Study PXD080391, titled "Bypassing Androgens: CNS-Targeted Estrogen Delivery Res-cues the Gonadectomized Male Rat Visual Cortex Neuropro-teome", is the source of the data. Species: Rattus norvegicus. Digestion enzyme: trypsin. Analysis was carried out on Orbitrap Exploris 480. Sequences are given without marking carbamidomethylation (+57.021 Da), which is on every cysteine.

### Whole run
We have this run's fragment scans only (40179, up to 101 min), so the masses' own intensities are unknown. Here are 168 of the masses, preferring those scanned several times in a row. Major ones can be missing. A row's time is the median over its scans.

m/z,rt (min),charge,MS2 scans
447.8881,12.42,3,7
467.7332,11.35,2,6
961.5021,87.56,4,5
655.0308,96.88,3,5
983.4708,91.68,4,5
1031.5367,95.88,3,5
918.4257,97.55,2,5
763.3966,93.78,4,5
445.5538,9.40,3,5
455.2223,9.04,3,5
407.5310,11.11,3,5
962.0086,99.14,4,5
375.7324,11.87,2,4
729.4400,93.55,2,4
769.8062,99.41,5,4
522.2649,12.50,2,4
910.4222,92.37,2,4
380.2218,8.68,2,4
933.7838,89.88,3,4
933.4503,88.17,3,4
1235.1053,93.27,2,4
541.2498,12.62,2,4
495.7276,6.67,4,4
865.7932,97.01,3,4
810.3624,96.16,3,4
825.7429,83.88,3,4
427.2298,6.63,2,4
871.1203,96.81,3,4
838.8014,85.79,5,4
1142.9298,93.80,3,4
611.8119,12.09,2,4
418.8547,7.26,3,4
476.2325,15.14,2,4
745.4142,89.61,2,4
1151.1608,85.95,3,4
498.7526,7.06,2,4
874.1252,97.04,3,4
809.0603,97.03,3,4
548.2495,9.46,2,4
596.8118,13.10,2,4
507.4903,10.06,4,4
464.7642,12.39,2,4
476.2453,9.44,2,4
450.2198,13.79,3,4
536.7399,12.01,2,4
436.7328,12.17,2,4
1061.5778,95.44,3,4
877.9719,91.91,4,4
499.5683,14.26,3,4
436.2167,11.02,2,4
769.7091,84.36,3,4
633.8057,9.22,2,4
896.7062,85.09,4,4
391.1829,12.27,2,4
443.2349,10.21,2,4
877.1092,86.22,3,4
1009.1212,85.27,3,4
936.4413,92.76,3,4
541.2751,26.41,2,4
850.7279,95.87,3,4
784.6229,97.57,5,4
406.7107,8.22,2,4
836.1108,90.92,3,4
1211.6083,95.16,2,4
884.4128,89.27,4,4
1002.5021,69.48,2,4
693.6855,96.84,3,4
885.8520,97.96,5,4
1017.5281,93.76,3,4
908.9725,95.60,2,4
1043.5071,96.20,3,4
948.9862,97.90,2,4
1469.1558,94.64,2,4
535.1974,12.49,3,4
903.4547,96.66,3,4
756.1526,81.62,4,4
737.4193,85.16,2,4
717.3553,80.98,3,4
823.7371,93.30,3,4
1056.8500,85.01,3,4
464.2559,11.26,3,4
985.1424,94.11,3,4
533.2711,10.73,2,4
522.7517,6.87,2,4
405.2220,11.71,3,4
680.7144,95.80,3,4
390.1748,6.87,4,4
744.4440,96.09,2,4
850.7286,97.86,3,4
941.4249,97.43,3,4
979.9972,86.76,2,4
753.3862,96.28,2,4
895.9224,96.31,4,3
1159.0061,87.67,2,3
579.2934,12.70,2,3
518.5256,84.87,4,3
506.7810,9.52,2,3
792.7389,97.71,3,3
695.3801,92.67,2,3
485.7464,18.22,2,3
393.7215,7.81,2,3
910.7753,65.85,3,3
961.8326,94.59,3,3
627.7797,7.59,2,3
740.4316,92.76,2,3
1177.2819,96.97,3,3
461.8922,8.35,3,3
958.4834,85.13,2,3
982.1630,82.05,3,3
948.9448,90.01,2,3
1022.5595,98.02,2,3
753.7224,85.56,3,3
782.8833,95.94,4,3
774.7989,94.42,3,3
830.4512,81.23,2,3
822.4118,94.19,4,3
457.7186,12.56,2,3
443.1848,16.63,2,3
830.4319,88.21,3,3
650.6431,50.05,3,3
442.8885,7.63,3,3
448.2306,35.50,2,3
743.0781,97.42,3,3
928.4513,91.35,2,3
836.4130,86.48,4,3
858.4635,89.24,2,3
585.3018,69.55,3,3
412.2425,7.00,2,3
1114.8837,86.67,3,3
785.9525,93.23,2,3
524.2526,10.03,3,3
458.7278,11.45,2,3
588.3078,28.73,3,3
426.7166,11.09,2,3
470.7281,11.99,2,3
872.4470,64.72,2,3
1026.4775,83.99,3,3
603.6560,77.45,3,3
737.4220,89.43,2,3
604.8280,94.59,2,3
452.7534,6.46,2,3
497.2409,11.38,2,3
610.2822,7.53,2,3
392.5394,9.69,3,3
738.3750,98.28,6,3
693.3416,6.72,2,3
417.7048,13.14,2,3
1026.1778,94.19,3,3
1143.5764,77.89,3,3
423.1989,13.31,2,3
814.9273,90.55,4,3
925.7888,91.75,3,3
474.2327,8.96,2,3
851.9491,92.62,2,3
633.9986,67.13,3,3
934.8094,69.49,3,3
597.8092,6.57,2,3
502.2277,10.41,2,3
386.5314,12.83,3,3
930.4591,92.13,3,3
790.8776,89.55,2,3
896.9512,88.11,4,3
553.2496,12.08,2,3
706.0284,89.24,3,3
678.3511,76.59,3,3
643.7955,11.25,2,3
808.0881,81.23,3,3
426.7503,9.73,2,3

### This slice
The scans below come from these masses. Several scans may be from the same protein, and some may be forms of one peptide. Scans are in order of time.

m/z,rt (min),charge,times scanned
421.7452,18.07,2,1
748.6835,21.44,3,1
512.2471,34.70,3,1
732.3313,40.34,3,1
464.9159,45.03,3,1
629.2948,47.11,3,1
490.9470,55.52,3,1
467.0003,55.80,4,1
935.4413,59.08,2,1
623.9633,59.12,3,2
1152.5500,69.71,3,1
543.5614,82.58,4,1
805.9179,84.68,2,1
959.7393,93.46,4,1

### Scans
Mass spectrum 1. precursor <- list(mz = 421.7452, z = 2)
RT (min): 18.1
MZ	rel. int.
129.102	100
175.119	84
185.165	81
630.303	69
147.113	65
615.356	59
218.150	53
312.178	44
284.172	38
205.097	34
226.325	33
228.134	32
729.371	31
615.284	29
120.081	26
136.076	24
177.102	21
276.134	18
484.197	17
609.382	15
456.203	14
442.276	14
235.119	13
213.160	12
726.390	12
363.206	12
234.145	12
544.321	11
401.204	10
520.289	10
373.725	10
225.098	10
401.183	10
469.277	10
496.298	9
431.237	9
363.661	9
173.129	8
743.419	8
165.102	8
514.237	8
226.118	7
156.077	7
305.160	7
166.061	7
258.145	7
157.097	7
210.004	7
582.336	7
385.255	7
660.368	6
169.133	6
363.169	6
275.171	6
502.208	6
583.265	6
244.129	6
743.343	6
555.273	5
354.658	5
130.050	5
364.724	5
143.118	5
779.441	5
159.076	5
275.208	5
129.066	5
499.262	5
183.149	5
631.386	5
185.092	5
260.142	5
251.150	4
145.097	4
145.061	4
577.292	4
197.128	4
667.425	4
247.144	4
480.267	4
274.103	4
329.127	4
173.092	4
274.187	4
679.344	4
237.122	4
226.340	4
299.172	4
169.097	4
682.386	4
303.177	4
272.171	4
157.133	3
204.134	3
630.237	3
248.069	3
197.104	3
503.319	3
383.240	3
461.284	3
Leading candidate: VQALQQR (0.99)
Protein: cGMP-dependent 3',5'-cyclic phosphodiesterase (Pde2a, Q01062)
What each peak is: y1 at 175.119, y5 at 615.356, b2 at 228.134, y6-NH3 at 726.390, y4 at 544.321, y3 at 431.237, y6 at 743.419, b3 at 299.172, y2 at 303.177

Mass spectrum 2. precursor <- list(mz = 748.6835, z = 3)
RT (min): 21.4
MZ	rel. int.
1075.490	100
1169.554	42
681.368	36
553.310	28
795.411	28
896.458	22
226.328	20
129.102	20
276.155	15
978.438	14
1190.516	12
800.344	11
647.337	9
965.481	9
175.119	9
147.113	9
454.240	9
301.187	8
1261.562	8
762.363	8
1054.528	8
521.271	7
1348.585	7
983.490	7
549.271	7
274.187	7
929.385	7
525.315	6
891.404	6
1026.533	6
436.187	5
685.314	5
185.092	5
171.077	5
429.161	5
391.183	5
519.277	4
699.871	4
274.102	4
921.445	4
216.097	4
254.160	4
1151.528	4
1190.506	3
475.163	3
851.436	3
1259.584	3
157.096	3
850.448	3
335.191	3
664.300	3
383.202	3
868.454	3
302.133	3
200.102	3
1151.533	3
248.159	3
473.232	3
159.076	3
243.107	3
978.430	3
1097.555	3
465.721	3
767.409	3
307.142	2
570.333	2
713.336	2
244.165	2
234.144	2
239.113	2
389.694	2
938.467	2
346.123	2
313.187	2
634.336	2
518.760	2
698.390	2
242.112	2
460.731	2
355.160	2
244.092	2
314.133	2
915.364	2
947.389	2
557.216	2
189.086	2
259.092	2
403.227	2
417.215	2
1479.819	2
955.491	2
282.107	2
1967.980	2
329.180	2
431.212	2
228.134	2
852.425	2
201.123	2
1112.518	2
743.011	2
Leading candidate: RPEAVQNTSADPSEDQKDEK (0.99)
Protein: cGMP-dependent 3',5'-cyclic phosphodiesterase (Pde2a, Q01062)
What each peak is: y9 at 1075.490, b11 at 1169.554, b6 at 681.368, b5 at 553.310, b7 at 795.411, b8 at 896.458, y1-H2O at 129.102, y2 at 276.155, y8 at 978.438, y10 at 1190.516, y5 at 647.337, b9-H2O at 965.481, y1 at 147.113, b4 at 454.240, y11 at 1261.562, y6 at 762.363, b10 at 1054.528, y12 at 1348.585, b9 at 983.490, a5 at 525.315, y7 at 891.404, a10 at 1026.533, internal PSEDQK at 685.314, internal PS at 185.092, internal TS-H2O at 171.077, internal DPSE at 429.161, y3 at 391.183, y4 at 519.277, internal SAD at 274.102, internal NT at 216.097, b2 at 254.160, internal PS-CO at 157.096, y18 3+ at 664.300, b3 at 383.202, b11-H2O at 1151.533, internal SA at 159.076, internal QN at 243.107, b7-NH3 2+ at 389.694, b10-H2O 2+ at 518.760, internal DQ at 244.092, internal PSE at 314.133, internal PSEDQ at 557.216, internal TS at 189.086, a9 at 955.491, internal VQ at 228.134, precursor-NH3 3+ at 743.011

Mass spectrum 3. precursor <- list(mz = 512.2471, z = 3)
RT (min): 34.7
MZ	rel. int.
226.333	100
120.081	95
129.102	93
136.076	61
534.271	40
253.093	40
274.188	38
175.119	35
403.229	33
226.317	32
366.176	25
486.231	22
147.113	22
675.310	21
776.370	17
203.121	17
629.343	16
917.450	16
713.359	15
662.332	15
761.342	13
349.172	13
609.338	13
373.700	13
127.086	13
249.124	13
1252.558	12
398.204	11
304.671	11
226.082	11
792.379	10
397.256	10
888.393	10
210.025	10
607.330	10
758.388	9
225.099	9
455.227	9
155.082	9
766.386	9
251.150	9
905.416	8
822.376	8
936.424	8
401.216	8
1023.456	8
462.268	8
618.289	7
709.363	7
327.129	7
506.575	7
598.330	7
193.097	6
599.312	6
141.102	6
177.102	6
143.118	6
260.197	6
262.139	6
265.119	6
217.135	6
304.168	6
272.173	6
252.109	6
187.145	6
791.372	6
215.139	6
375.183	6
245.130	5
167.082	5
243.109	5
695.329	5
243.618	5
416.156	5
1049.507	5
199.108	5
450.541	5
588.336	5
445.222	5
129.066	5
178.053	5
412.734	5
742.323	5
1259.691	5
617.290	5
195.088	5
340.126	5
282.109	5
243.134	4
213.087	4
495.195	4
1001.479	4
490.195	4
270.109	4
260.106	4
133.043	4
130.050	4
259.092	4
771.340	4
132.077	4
Leading candidate: ECIIKDNNFEPR (0.25)
Protein: Neuroendocrine convertase 1 (Pcsk1, P28840), if the peptide is right
What each peak is: imm. F at 120.081, y1 at 175.119, y6 at 776.370, y5 at 662.332, y3 at 401.216, precursor-NH3 3+ at 506.575, y2 at 272.173, y8-H2O at 1001.479, imm. C(cam) at 133.043
Apparently also in the isolation window: KGPNGYGFNLHSDK (3+, m/z 511.92): y1 at 147.113, y2 at 262.139, y3 at 349.172, y4 at 486.231, y6 at 713.359, y8 at 917.450

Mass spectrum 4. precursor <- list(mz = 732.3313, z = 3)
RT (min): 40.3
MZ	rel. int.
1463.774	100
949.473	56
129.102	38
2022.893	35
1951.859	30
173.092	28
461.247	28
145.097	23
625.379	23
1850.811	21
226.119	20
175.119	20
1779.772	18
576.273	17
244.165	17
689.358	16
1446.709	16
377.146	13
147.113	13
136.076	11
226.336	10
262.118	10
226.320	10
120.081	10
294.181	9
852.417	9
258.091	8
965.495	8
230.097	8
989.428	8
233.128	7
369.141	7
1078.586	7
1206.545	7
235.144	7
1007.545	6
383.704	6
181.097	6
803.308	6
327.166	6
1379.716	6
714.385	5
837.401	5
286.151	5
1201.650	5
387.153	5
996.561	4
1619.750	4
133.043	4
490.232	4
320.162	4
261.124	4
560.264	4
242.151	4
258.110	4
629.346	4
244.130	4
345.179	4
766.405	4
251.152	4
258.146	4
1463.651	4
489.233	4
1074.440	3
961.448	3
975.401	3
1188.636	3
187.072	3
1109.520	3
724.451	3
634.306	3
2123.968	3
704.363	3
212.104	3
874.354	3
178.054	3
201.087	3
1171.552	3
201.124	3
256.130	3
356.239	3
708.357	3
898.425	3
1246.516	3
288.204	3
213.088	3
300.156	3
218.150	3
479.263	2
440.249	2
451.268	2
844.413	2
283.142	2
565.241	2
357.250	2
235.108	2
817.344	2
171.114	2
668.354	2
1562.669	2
Leading candidate: ATATACRPCPCPYIDASQR (0.99)
Protein: Heparan sulfate proteoglycan 2 (Hspg2, F1LTJ5)
What each peak is: y8 at 949.473, y17 at 2022.893, y16 at 1951.859, b2 at 173.092, y4 at 461.247, a2 at 145.097, y15 at 1850.811, b3-H2O at 226.119, y1 at 175.119, y14 at 1779.772, y5 at 576.273, y6 at 689.358, imm. Y at 136.076, y7 at 852.417, internal PC at 258.091, internal PC-CO at 230.097, b9 at 989.428, internal PY-CO at 233.128, y10 at 1206.545, b4-H2O at 327.166, y2-NH3 at 286.151, y13 at 1619.750, imm. C(cam) at 133.043, internal PY at 261.124, b3 at 244.130, b4 at 345.179, y12 at 1463.651, internal PYID at 489.233, internal DA at 187.072, b11 at 1246.516, internal IDA at 300.156

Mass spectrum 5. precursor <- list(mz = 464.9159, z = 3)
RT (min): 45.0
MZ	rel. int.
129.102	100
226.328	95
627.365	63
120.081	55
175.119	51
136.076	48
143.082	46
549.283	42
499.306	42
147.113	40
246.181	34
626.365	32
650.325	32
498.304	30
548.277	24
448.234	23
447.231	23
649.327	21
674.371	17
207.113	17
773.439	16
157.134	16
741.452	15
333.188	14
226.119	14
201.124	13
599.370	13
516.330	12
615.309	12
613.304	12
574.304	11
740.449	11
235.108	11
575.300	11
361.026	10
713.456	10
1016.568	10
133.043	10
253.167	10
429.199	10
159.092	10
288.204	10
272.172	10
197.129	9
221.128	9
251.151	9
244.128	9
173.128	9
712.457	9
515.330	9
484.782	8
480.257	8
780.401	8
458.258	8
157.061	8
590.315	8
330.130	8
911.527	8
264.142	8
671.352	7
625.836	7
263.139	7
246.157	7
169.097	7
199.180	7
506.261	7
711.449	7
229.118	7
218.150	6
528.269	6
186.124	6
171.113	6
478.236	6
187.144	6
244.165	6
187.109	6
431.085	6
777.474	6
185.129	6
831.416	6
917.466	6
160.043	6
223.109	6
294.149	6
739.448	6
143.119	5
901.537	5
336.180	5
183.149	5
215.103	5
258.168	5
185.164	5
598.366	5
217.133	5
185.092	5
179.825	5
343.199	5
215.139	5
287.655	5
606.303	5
Leading candidate: AAAYDKVVDVDVK (0.99)
Protein: Kinesin-like protein (Kif3b, A0ABK0LAF7)
What each peak is: y1-H2O at 129.102, imm. Y at 136.076, b2 at 143.082, y1 at 147.113, y2 at 246.181, y6 at 674.371, y7 at 773.439, b12-NH3 2+ at 615.309, y5 at 575.300, y9 at 1016.568, y10 2+ at 590.315, y11 2+ at 625.836, a3 at 186.124, y8 at 901.537, y3-H2O at 343.199

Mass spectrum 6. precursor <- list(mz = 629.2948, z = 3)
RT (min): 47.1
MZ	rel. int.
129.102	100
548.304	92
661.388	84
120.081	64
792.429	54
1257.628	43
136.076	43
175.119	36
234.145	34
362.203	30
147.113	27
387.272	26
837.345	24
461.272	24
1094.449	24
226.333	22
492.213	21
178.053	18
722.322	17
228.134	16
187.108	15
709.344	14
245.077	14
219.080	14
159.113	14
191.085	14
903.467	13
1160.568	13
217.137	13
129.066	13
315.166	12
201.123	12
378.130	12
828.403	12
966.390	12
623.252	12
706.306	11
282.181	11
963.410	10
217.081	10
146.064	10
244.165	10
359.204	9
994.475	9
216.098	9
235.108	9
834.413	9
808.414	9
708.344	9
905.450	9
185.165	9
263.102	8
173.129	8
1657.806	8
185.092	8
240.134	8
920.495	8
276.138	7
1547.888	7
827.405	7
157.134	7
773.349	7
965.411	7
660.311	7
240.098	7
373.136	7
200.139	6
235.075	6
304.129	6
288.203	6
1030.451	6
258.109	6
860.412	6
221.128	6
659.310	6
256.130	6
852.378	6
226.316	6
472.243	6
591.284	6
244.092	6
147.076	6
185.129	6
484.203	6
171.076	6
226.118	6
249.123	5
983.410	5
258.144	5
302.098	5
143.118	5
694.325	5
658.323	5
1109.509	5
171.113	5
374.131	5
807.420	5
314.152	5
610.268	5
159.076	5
Leading candidate: MSM(ox)KEVDEQMLSVQSK (0.85) / M(ox)SMKEVDEQMLSVQSK (0.15)
The doubt is over which residue is modified.
Protein: a variant or close relative of Tubulin beta-5 chain (Tubb5, P69897)
What each peak is (best match): y1-H2O at 129.102, y5 at 548.304, y6 at 661.388, y7 at 792.429, y2 at 234.145, y3 at 362.203, y1 at 147.113, b7 at 837.345, y4 at 461.272, b9 at 1094.449, internal SM(ox)KE at 492.213, b6 at 722.322, b2 at 219.080, a2 at 191.085, y8-NH3 at 903.467, internal SVQ at 315.166, b8 at 966.390, b5 at 623.252, y8 at 920.495, b7-CH4SO at 773.349, internal DEQ at 373.136, b9-CH4SO at 1030.451, internal KEVD at 472.243, a6 at 694.325, b6-CH4SO at 658.323

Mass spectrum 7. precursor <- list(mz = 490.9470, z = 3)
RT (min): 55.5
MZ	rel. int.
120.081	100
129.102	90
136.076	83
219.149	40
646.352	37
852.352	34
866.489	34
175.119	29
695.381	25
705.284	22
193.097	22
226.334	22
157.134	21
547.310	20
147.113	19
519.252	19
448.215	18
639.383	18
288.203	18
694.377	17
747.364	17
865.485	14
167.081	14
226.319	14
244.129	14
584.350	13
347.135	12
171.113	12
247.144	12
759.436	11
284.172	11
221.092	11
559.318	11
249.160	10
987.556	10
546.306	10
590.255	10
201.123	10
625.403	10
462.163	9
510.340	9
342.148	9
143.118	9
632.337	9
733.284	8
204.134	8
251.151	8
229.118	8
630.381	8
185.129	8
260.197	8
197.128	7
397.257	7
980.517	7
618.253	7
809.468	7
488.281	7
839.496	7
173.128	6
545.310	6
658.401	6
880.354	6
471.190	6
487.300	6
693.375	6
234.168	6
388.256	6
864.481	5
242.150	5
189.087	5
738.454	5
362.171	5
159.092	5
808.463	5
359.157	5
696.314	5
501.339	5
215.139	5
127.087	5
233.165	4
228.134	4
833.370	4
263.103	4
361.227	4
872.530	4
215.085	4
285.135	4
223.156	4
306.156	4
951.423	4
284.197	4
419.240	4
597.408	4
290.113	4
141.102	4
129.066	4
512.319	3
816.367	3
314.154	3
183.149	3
Leading candidate: VGKLNLVDLAGSER (0.99)
Protein: Kinesin-like protein (Kif3b, A0ABK0LAF7)
What each peak is: a2 at 129.102, y1 at 175.119, y5 at 519.252, y4 at 448.215, y7 at 747.364, b6 at 625.403, y6 at 632.337, b8 at 839.496, a6 at 597.408, b5 at 512.319

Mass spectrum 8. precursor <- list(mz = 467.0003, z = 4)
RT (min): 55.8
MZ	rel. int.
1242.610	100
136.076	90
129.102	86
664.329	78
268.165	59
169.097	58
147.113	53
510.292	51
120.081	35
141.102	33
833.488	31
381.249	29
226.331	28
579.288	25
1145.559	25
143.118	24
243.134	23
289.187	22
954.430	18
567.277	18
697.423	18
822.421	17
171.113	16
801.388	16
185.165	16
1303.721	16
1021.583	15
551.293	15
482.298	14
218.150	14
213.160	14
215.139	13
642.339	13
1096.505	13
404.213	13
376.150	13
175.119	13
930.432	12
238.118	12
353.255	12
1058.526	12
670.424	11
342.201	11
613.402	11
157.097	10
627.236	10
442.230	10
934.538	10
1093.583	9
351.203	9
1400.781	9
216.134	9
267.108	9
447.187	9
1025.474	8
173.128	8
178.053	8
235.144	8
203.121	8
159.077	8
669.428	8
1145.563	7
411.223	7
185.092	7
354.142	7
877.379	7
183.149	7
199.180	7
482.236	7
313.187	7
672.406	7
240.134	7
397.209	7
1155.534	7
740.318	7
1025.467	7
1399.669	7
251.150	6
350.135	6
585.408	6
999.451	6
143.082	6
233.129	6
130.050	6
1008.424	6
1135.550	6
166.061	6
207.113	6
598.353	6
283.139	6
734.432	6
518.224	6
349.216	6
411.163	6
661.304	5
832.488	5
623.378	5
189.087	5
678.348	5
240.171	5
Leading candidate: EIVHIQIGQCGNQIGAK (0.90)
Protein: a variant or close relative of Tubulin beta-5 chain (Tubb5, P69897)
What each peak is: y1-H2O at 129.102, y1 at 147.113, b7 at 833.488, b2 at 243.134, y2 at 218.150, a2 at 215.139, b3 at 342.201, y11 at 1145.563, b4 2+ at 240.134

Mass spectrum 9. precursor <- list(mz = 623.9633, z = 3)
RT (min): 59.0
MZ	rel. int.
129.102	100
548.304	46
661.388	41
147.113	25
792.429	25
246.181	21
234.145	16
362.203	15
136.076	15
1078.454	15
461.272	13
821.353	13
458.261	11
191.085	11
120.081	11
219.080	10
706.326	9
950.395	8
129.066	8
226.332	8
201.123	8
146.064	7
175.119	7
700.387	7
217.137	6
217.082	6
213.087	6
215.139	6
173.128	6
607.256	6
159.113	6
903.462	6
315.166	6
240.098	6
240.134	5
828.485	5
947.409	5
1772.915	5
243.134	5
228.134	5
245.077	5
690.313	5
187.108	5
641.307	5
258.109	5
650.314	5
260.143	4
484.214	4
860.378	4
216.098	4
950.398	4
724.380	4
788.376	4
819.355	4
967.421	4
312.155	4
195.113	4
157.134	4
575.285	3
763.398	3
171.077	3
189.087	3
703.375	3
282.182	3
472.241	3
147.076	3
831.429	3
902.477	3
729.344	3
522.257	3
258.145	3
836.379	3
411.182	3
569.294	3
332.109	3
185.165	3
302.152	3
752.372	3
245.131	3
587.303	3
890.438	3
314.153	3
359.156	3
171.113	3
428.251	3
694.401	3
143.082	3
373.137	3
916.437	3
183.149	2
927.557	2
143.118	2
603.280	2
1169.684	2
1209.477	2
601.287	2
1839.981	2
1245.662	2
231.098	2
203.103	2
Against scan 6, the neutral mass is about 15.99 Da lighter. Shared peaks include that scan's b2, y1, y2, y3, y4, y5, y6 and y7. Shifted by that mass: scan 6's b5 to 607.256, b6 to 706.326, b7 to 821.353, b8 to 950.395, b9 to 1078.454.
Leading candidate: MSMKEVDEQMLSVQSK (0.99)
Protein: a variant or close relative of Tubulin beta-5 chain (Tubb5, P69897)
What each peak is: y1-H2O at 129.102, y5 at 548.304, y6 at 661.388, y1 at 147.113, y7 at 792.429, y2 at 234.145, y3 at 362.203, b9 at 1078.454, y4 at 461.272, b7 at 821.353, a2 at 191.085, b2 at 219.080, b6 at 706.326, b8 at 950.395, b5 at 607.256, y8-NH3 at 903.462, internal SVQ at 315.166, internal KEVD at 472.241, y8-H2O at 902.477, b7 2+ at 411.182, b3-H2O at 332.109, y13-NH3 2+ at 752.372, internal LSVQ at 428.251, internal DEQ at 373.137, b4-NH3 2+ at 231.098

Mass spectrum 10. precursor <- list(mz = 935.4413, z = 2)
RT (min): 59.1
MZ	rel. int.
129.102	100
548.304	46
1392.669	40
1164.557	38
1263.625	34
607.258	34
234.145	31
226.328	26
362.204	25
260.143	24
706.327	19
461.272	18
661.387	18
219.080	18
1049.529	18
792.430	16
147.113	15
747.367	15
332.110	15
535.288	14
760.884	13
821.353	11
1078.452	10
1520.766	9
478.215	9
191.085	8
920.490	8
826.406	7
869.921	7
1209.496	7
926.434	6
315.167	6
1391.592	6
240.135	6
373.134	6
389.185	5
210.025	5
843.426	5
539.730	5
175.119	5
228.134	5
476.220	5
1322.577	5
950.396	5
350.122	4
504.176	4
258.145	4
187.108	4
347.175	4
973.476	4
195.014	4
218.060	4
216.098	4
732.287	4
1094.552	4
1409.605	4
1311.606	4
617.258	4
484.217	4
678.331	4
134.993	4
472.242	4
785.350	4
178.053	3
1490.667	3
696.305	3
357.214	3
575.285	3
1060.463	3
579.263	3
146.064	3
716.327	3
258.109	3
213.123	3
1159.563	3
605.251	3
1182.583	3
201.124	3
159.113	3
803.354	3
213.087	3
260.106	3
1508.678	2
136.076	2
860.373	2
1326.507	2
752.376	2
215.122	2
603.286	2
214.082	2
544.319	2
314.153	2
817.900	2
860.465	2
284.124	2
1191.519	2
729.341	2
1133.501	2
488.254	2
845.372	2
The same neutral mass as scan 9, at another charge and at about the same time. The peaks in common include scan 9's b9, y1, y2, y3, y4, y5, y6 and y7.
Leading candidate: MSMKEVDEQMLSVQSK (0.99)
Protein: a variant or close relative of Tubulin beta-5 chain (Tubb5, P69897)
What each peak is: y1-H2O at 129.102, y5 at 548.304, y12 at 1392.669, y10 at 1164.557, y11 at 1263.625, b5 at 607.258, y2 at 234.145, y3 at 362.204, internal MK at 260.143, b6 at 706.327, y4 at 461.272, y6 at 661.387, b2 at 219.080, y9 at 1049.529, y7 at 792.430, y1 at 147.113, b3-H2O at 332.110, y13 2+ at 760.884, b7 at 821.353, b9 at 1078.452, y13 at 1520.766, b4 at 478.215, a2 at 191.085, y8 at 920.490, y14 2+ at 826.406, y15 2+ at 869.921, b10 at 1209.496, precursor-H2O 2+ at 926.434, internal SVQ at 315.167, b12-H2O at 1391.592, internal KE-H2O at 240.135, internal DEQ at 373.134, internal MKE at 389.185, b9 2+ at 539.730, internal VQ at 228.134, internal SMKE at 476.220, b11 at 1322.577, b8 at 950.396, b3 at 350.122, internal DEQM at 504.176, internal KE at 258.145, internal SV at 187.108, internal SMK at 347.175, internal QS at 216.098, b12 at 1409.605, a6 at 678.331, internal KEVD at 472.242, b13-H2O at 1490.667, b12-H2O 2+ at 696.305, internal KEV at 357.214, a5 at 579.263, internal EQ at 258.109, b10 2+ at 605.251, internal LS at 201.124, internal SV-CO at 159.113, internal QM at 260.106, b13 at 1508.678, y13-NH3 2+ at 752.376, y14-NH3 2+ at 817.900, internal MKEV at 488.254

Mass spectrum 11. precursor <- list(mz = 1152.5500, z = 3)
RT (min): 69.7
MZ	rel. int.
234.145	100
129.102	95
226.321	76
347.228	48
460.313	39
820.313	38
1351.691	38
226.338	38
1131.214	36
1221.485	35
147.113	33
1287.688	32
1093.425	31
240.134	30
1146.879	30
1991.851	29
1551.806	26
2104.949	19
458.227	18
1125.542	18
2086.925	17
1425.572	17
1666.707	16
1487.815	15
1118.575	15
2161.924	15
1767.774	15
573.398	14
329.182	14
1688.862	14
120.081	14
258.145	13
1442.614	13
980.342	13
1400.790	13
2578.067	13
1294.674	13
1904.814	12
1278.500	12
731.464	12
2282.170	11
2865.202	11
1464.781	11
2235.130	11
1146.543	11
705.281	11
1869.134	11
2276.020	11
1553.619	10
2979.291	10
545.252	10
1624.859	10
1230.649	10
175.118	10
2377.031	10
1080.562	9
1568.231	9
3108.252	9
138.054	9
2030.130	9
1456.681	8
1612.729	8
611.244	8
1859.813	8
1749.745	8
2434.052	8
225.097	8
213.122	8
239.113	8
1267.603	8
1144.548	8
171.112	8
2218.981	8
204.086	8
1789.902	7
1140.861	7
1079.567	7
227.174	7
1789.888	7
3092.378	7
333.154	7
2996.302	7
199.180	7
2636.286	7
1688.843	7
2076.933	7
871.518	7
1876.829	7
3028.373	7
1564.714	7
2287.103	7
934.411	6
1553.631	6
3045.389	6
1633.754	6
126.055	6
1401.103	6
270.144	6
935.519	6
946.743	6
Leading candidate: KEAESCDCLQGFQLTHSLGGGTGSGM(ox)GTLLISK (0.99)
Protein: Tubulin beta-5 chain (Tubb5, P69897) (or a close relative)
What each peak is: y2 at 234.145, y1-H2O at 129.102, y3 at 347.228, y4 at 460.313, b7 at 820.313, y15 at 1351.691, precursor-CH4SO 3+ at 1131.214, b10 at 1221.485, y1 at 147.113, y15-CH4SO at 1287.688, b9 at 1093.425, b2-H2O at 240.134, precursor-NH3 3+ at 1146.879, b17 at 1991.851, y17 at 1551.806, b18 at 2104.949, b4 at 458.227, b18-H2O at 2086.925, b12 at 1425.572, b14 at 1666.707, b19 at 2161.924, b15 at 1767.774, y5 at 573.398, b3 at 329.182, y18 at 1688.862, imm. F at 120.081, b2 at 258.145, b8 at 980.342, y14 at 1294.674, b16 at 1904.814, b11 at 1278.500, y7 at 731.464, b28-H2O at 2865.202, y16 at 1464.781, y23 at 2235.130, precursor-H2O 3+ at 1146.543, b6 at 705.281, b21 at 2276.020, b29-NH3 at 2979.291, b5 at 545.252, y18-CH4SO at 1624.859, b22 at 2377.031, y22-H2O 2+ at 1080.562, b10 2+ at 611.244, b15-H2O at 1749.745, b23 at 2434.052, internal HS at 225.097, internal TH at 239.113, internal LG at 171.112, b20 at 2218.981, y19 at 1789.902, y11 at 1079.567, internal LL at 227.174, b30-NH3 at 3092.378, internal QGF at 333.154, b29 at 2996.302, internal LL-CO at 199.180, y26 at 2636.286, a18 at 2076.933, y9-CH4SO at 871.518, a16 at 1876.829, b13 at 1553.631, b30-CH4SO at 3045.389, y9 at 935.519

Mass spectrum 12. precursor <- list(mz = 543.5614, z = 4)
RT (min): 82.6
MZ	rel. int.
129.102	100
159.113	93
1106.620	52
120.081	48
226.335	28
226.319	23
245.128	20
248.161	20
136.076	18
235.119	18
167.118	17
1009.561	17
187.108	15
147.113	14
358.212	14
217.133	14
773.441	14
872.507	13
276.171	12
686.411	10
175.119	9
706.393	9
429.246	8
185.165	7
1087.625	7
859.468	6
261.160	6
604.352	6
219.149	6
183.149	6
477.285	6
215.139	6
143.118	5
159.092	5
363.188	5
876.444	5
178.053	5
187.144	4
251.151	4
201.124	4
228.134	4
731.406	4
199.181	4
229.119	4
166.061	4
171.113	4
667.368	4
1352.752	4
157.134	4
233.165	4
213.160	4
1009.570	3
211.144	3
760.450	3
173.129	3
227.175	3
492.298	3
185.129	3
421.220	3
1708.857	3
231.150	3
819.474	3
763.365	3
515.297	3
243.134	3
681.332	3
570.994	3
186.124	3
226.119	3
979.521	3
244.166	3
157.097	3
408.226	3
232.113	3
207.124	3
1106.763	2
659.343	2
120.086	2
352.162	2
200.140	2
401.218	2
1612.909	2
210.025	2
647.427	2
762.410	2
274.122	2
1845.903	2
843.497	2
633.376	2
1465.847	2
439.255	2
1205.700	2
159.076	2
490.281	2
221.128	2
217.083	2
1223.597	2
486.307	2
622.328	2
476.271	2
Leading candidate: SVFKPFIFVPHVSPLLDTK (0.99)
Protein: Secernin 3 (Scrn3, A0A0G2K189)
What each peak is: y1-H2O at 129.102, a2 at 159.113, y10 at 1106.620, imm. F at 120.081, y2 at 248.161, b2 at 187.108, y1 at 147.113, internal PFI at 358.212, y7 at 773.441, y8 at 872.507, y6 at 686.411, b6 at 706.393, internal PFIFV at 604.352, y3 at 363.188, y12 at 1352.752, y9 at 1009.570, internal PHVS at 421.220, b7 at 819.474, internal FIF at 408.226, y14 at 1612.909, y13 at 1465.847, internal PLLD at 439.255, y11 at 1205.700, internal KPFI at 486.307, y4 at 476.271

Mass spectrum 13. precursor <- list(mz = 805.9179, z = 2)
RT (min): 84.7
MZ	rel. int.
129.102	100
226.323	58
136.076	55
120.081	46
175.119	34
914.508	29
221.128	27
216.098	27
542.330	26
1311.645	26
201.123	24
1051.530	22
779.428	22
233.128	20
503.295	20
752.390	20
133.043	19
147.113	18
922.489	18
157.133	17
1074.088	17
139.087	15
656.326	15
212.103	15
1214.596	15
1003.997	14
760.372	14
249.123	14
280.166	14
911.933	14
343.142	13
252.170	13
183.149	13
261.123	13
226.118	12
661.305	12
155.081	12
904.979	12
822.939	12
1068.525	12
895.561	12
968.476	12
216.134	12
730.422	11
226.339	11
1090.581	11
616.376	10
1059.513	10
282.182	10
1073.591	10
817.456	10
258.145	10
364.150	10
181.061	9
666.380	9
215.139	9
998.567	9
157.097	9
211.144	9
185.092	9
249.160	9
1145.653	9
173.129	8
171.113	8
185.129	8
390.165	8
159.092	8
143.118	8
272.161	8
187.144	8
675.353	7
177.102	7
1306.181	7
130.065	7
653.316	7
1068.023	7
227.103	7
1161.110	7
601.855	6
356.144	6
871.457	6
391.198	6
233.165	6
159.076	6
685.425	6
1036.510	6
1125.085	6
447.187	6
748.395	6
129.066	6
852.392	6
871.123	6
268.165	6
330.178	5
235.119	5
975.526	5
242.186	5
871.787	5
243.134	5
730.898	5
Leading candidate: LSVPYEGLYEALEK (0.99)
Protein: Neuroendocrine convertase 1 (Pcsk1, P28840)
What each peak is: y1-H2O at 129.102, imm. Y at 136.076, y11 at 1311.645, b2 at 201.123, y9 at 1051.530, y6 at 752.390, y1 at 147.113, y8 at 922.489, y11 2+ at 656.326, y10 at 1214.596, b3-H2O at 282.182, y2-H2O at 258.145, a2 at 173.129

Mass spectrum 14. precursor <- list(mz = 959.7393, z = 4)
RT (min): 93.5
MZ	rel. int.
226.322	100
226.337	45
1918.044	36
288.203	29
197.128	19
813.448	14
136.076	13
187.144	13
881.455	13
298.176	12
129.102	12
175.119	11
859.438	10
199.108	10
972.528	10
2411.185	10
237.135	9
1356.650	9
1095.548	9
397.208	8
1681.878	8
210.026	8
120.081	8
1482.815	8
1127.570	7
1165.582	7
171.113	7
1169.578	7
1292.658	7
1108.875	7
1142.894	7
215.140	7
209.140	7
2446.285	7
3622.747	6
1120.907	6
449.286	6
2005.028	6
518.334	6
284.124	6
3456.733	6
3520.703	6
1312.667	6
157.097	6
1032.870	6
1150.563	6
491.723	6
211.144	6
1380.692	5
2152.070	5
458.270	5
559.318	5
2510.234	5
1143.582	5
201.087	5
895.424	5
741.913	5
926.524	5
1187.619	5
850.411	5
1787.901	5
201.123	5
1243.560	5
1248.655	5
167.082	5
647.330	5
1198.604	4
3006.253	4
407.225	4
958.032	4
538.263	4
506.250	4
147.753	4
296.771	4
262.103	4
Leading candidate: LTTPTYGDLNHLVSATM(ox)SGVTTCLRFPGQLNADLR (0.90)
Protein: Tubulin beta-5 chain (Tubb5, P69897) (or a close relative)
What each peak is: y2 at 288.203, b2-H2O at 197.128, imm. Y at 136.076, a2 at 187.144, y15 2+ at 881.455, b3-H2O at 298.176, y1 at 175.119, y22 at 2411.185, imm. F at 120.081, b2 at 215.140, y18 at 2005.028, y32-CH4SO at 3456.733, y32 at 3520.703, y25 2+ at 1380.692, y19 at 2152.070, y23 at 2510.234
Apparently also in the isolation window: EAVPSVAPSGLSGGGGAPGELIINWTPVSR (3+, m/z 959.17): b2 at 201.087, b4 at 397.208, y4 at 458.270, y5 at 559.318, y7 at 859.438, y8 at 972.528

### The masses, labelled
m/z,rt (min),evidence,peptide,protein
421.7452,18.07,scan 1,VQALQQR,Pde2a
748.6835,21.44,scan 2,RPEAVQNTSADPSEDQKDEK,Pde2a
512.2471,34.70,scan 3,ECIIKDNNFEPR (only a guess),"Pcsk1, if the peptide is right"
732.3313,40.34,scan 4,ATATACRPCPCPYIDASQR,Hspg2
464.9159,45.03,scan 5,AAAYDKVVDVDVK,Kif3b
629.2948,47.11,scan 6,MSM(ox)KEVDEQMLSVQSK (site uncertain),a variant or close relative of Tubb5
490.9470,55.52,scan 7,VGKLNLVDLAGSER,Kif3b
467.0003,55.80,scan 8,EIVHIQIGQCGNQIGAK,a variant or close relative of Tubb5
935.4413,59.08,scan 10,MSMKEVDEQMLSVQSK,a variant or close relative of Tubb5
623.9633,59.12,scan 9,MSMKEVDEQMLSVQSK,a variant or close relative of Tubb5
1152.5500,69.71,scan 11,KEAESCDCLQGFQLTHSLGGGTGSGM(ox)GTLLISK,Tubb5 (or a close relative)
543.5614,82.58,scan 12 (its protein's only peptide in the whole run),SVFKPFIFVPHVSPLLDTK,Scrn3 (rests on one peptide)
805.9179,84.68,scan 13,LSVPYEGLYEALEK,Pcsk1
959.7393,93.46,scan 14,LTTPTYGDLNHLVSATM(ox)SGVTTCLRFPGQLNADLR,Tubb5 (or a close relative)

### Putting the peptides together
- Scans 1 and 2: 2 peptides of cGMP-dependent 3',5'-cyclic phosphodiesterase (Pde2a, Q01062). These scans cover residues 182-208 of its 928 residues.
- Scans 5 and 7: 2 peptides of Kinesin-like protein (Kif3b, A0ABK0LAF7). These scans cover residues 25-37 and 238-251 of its 747 residues.
- Scans 6, 8, 9, 10, 11 and 14: 4 peptides of Tubulin beta-5 chain (Tubb5, P69897) or of its close relatives.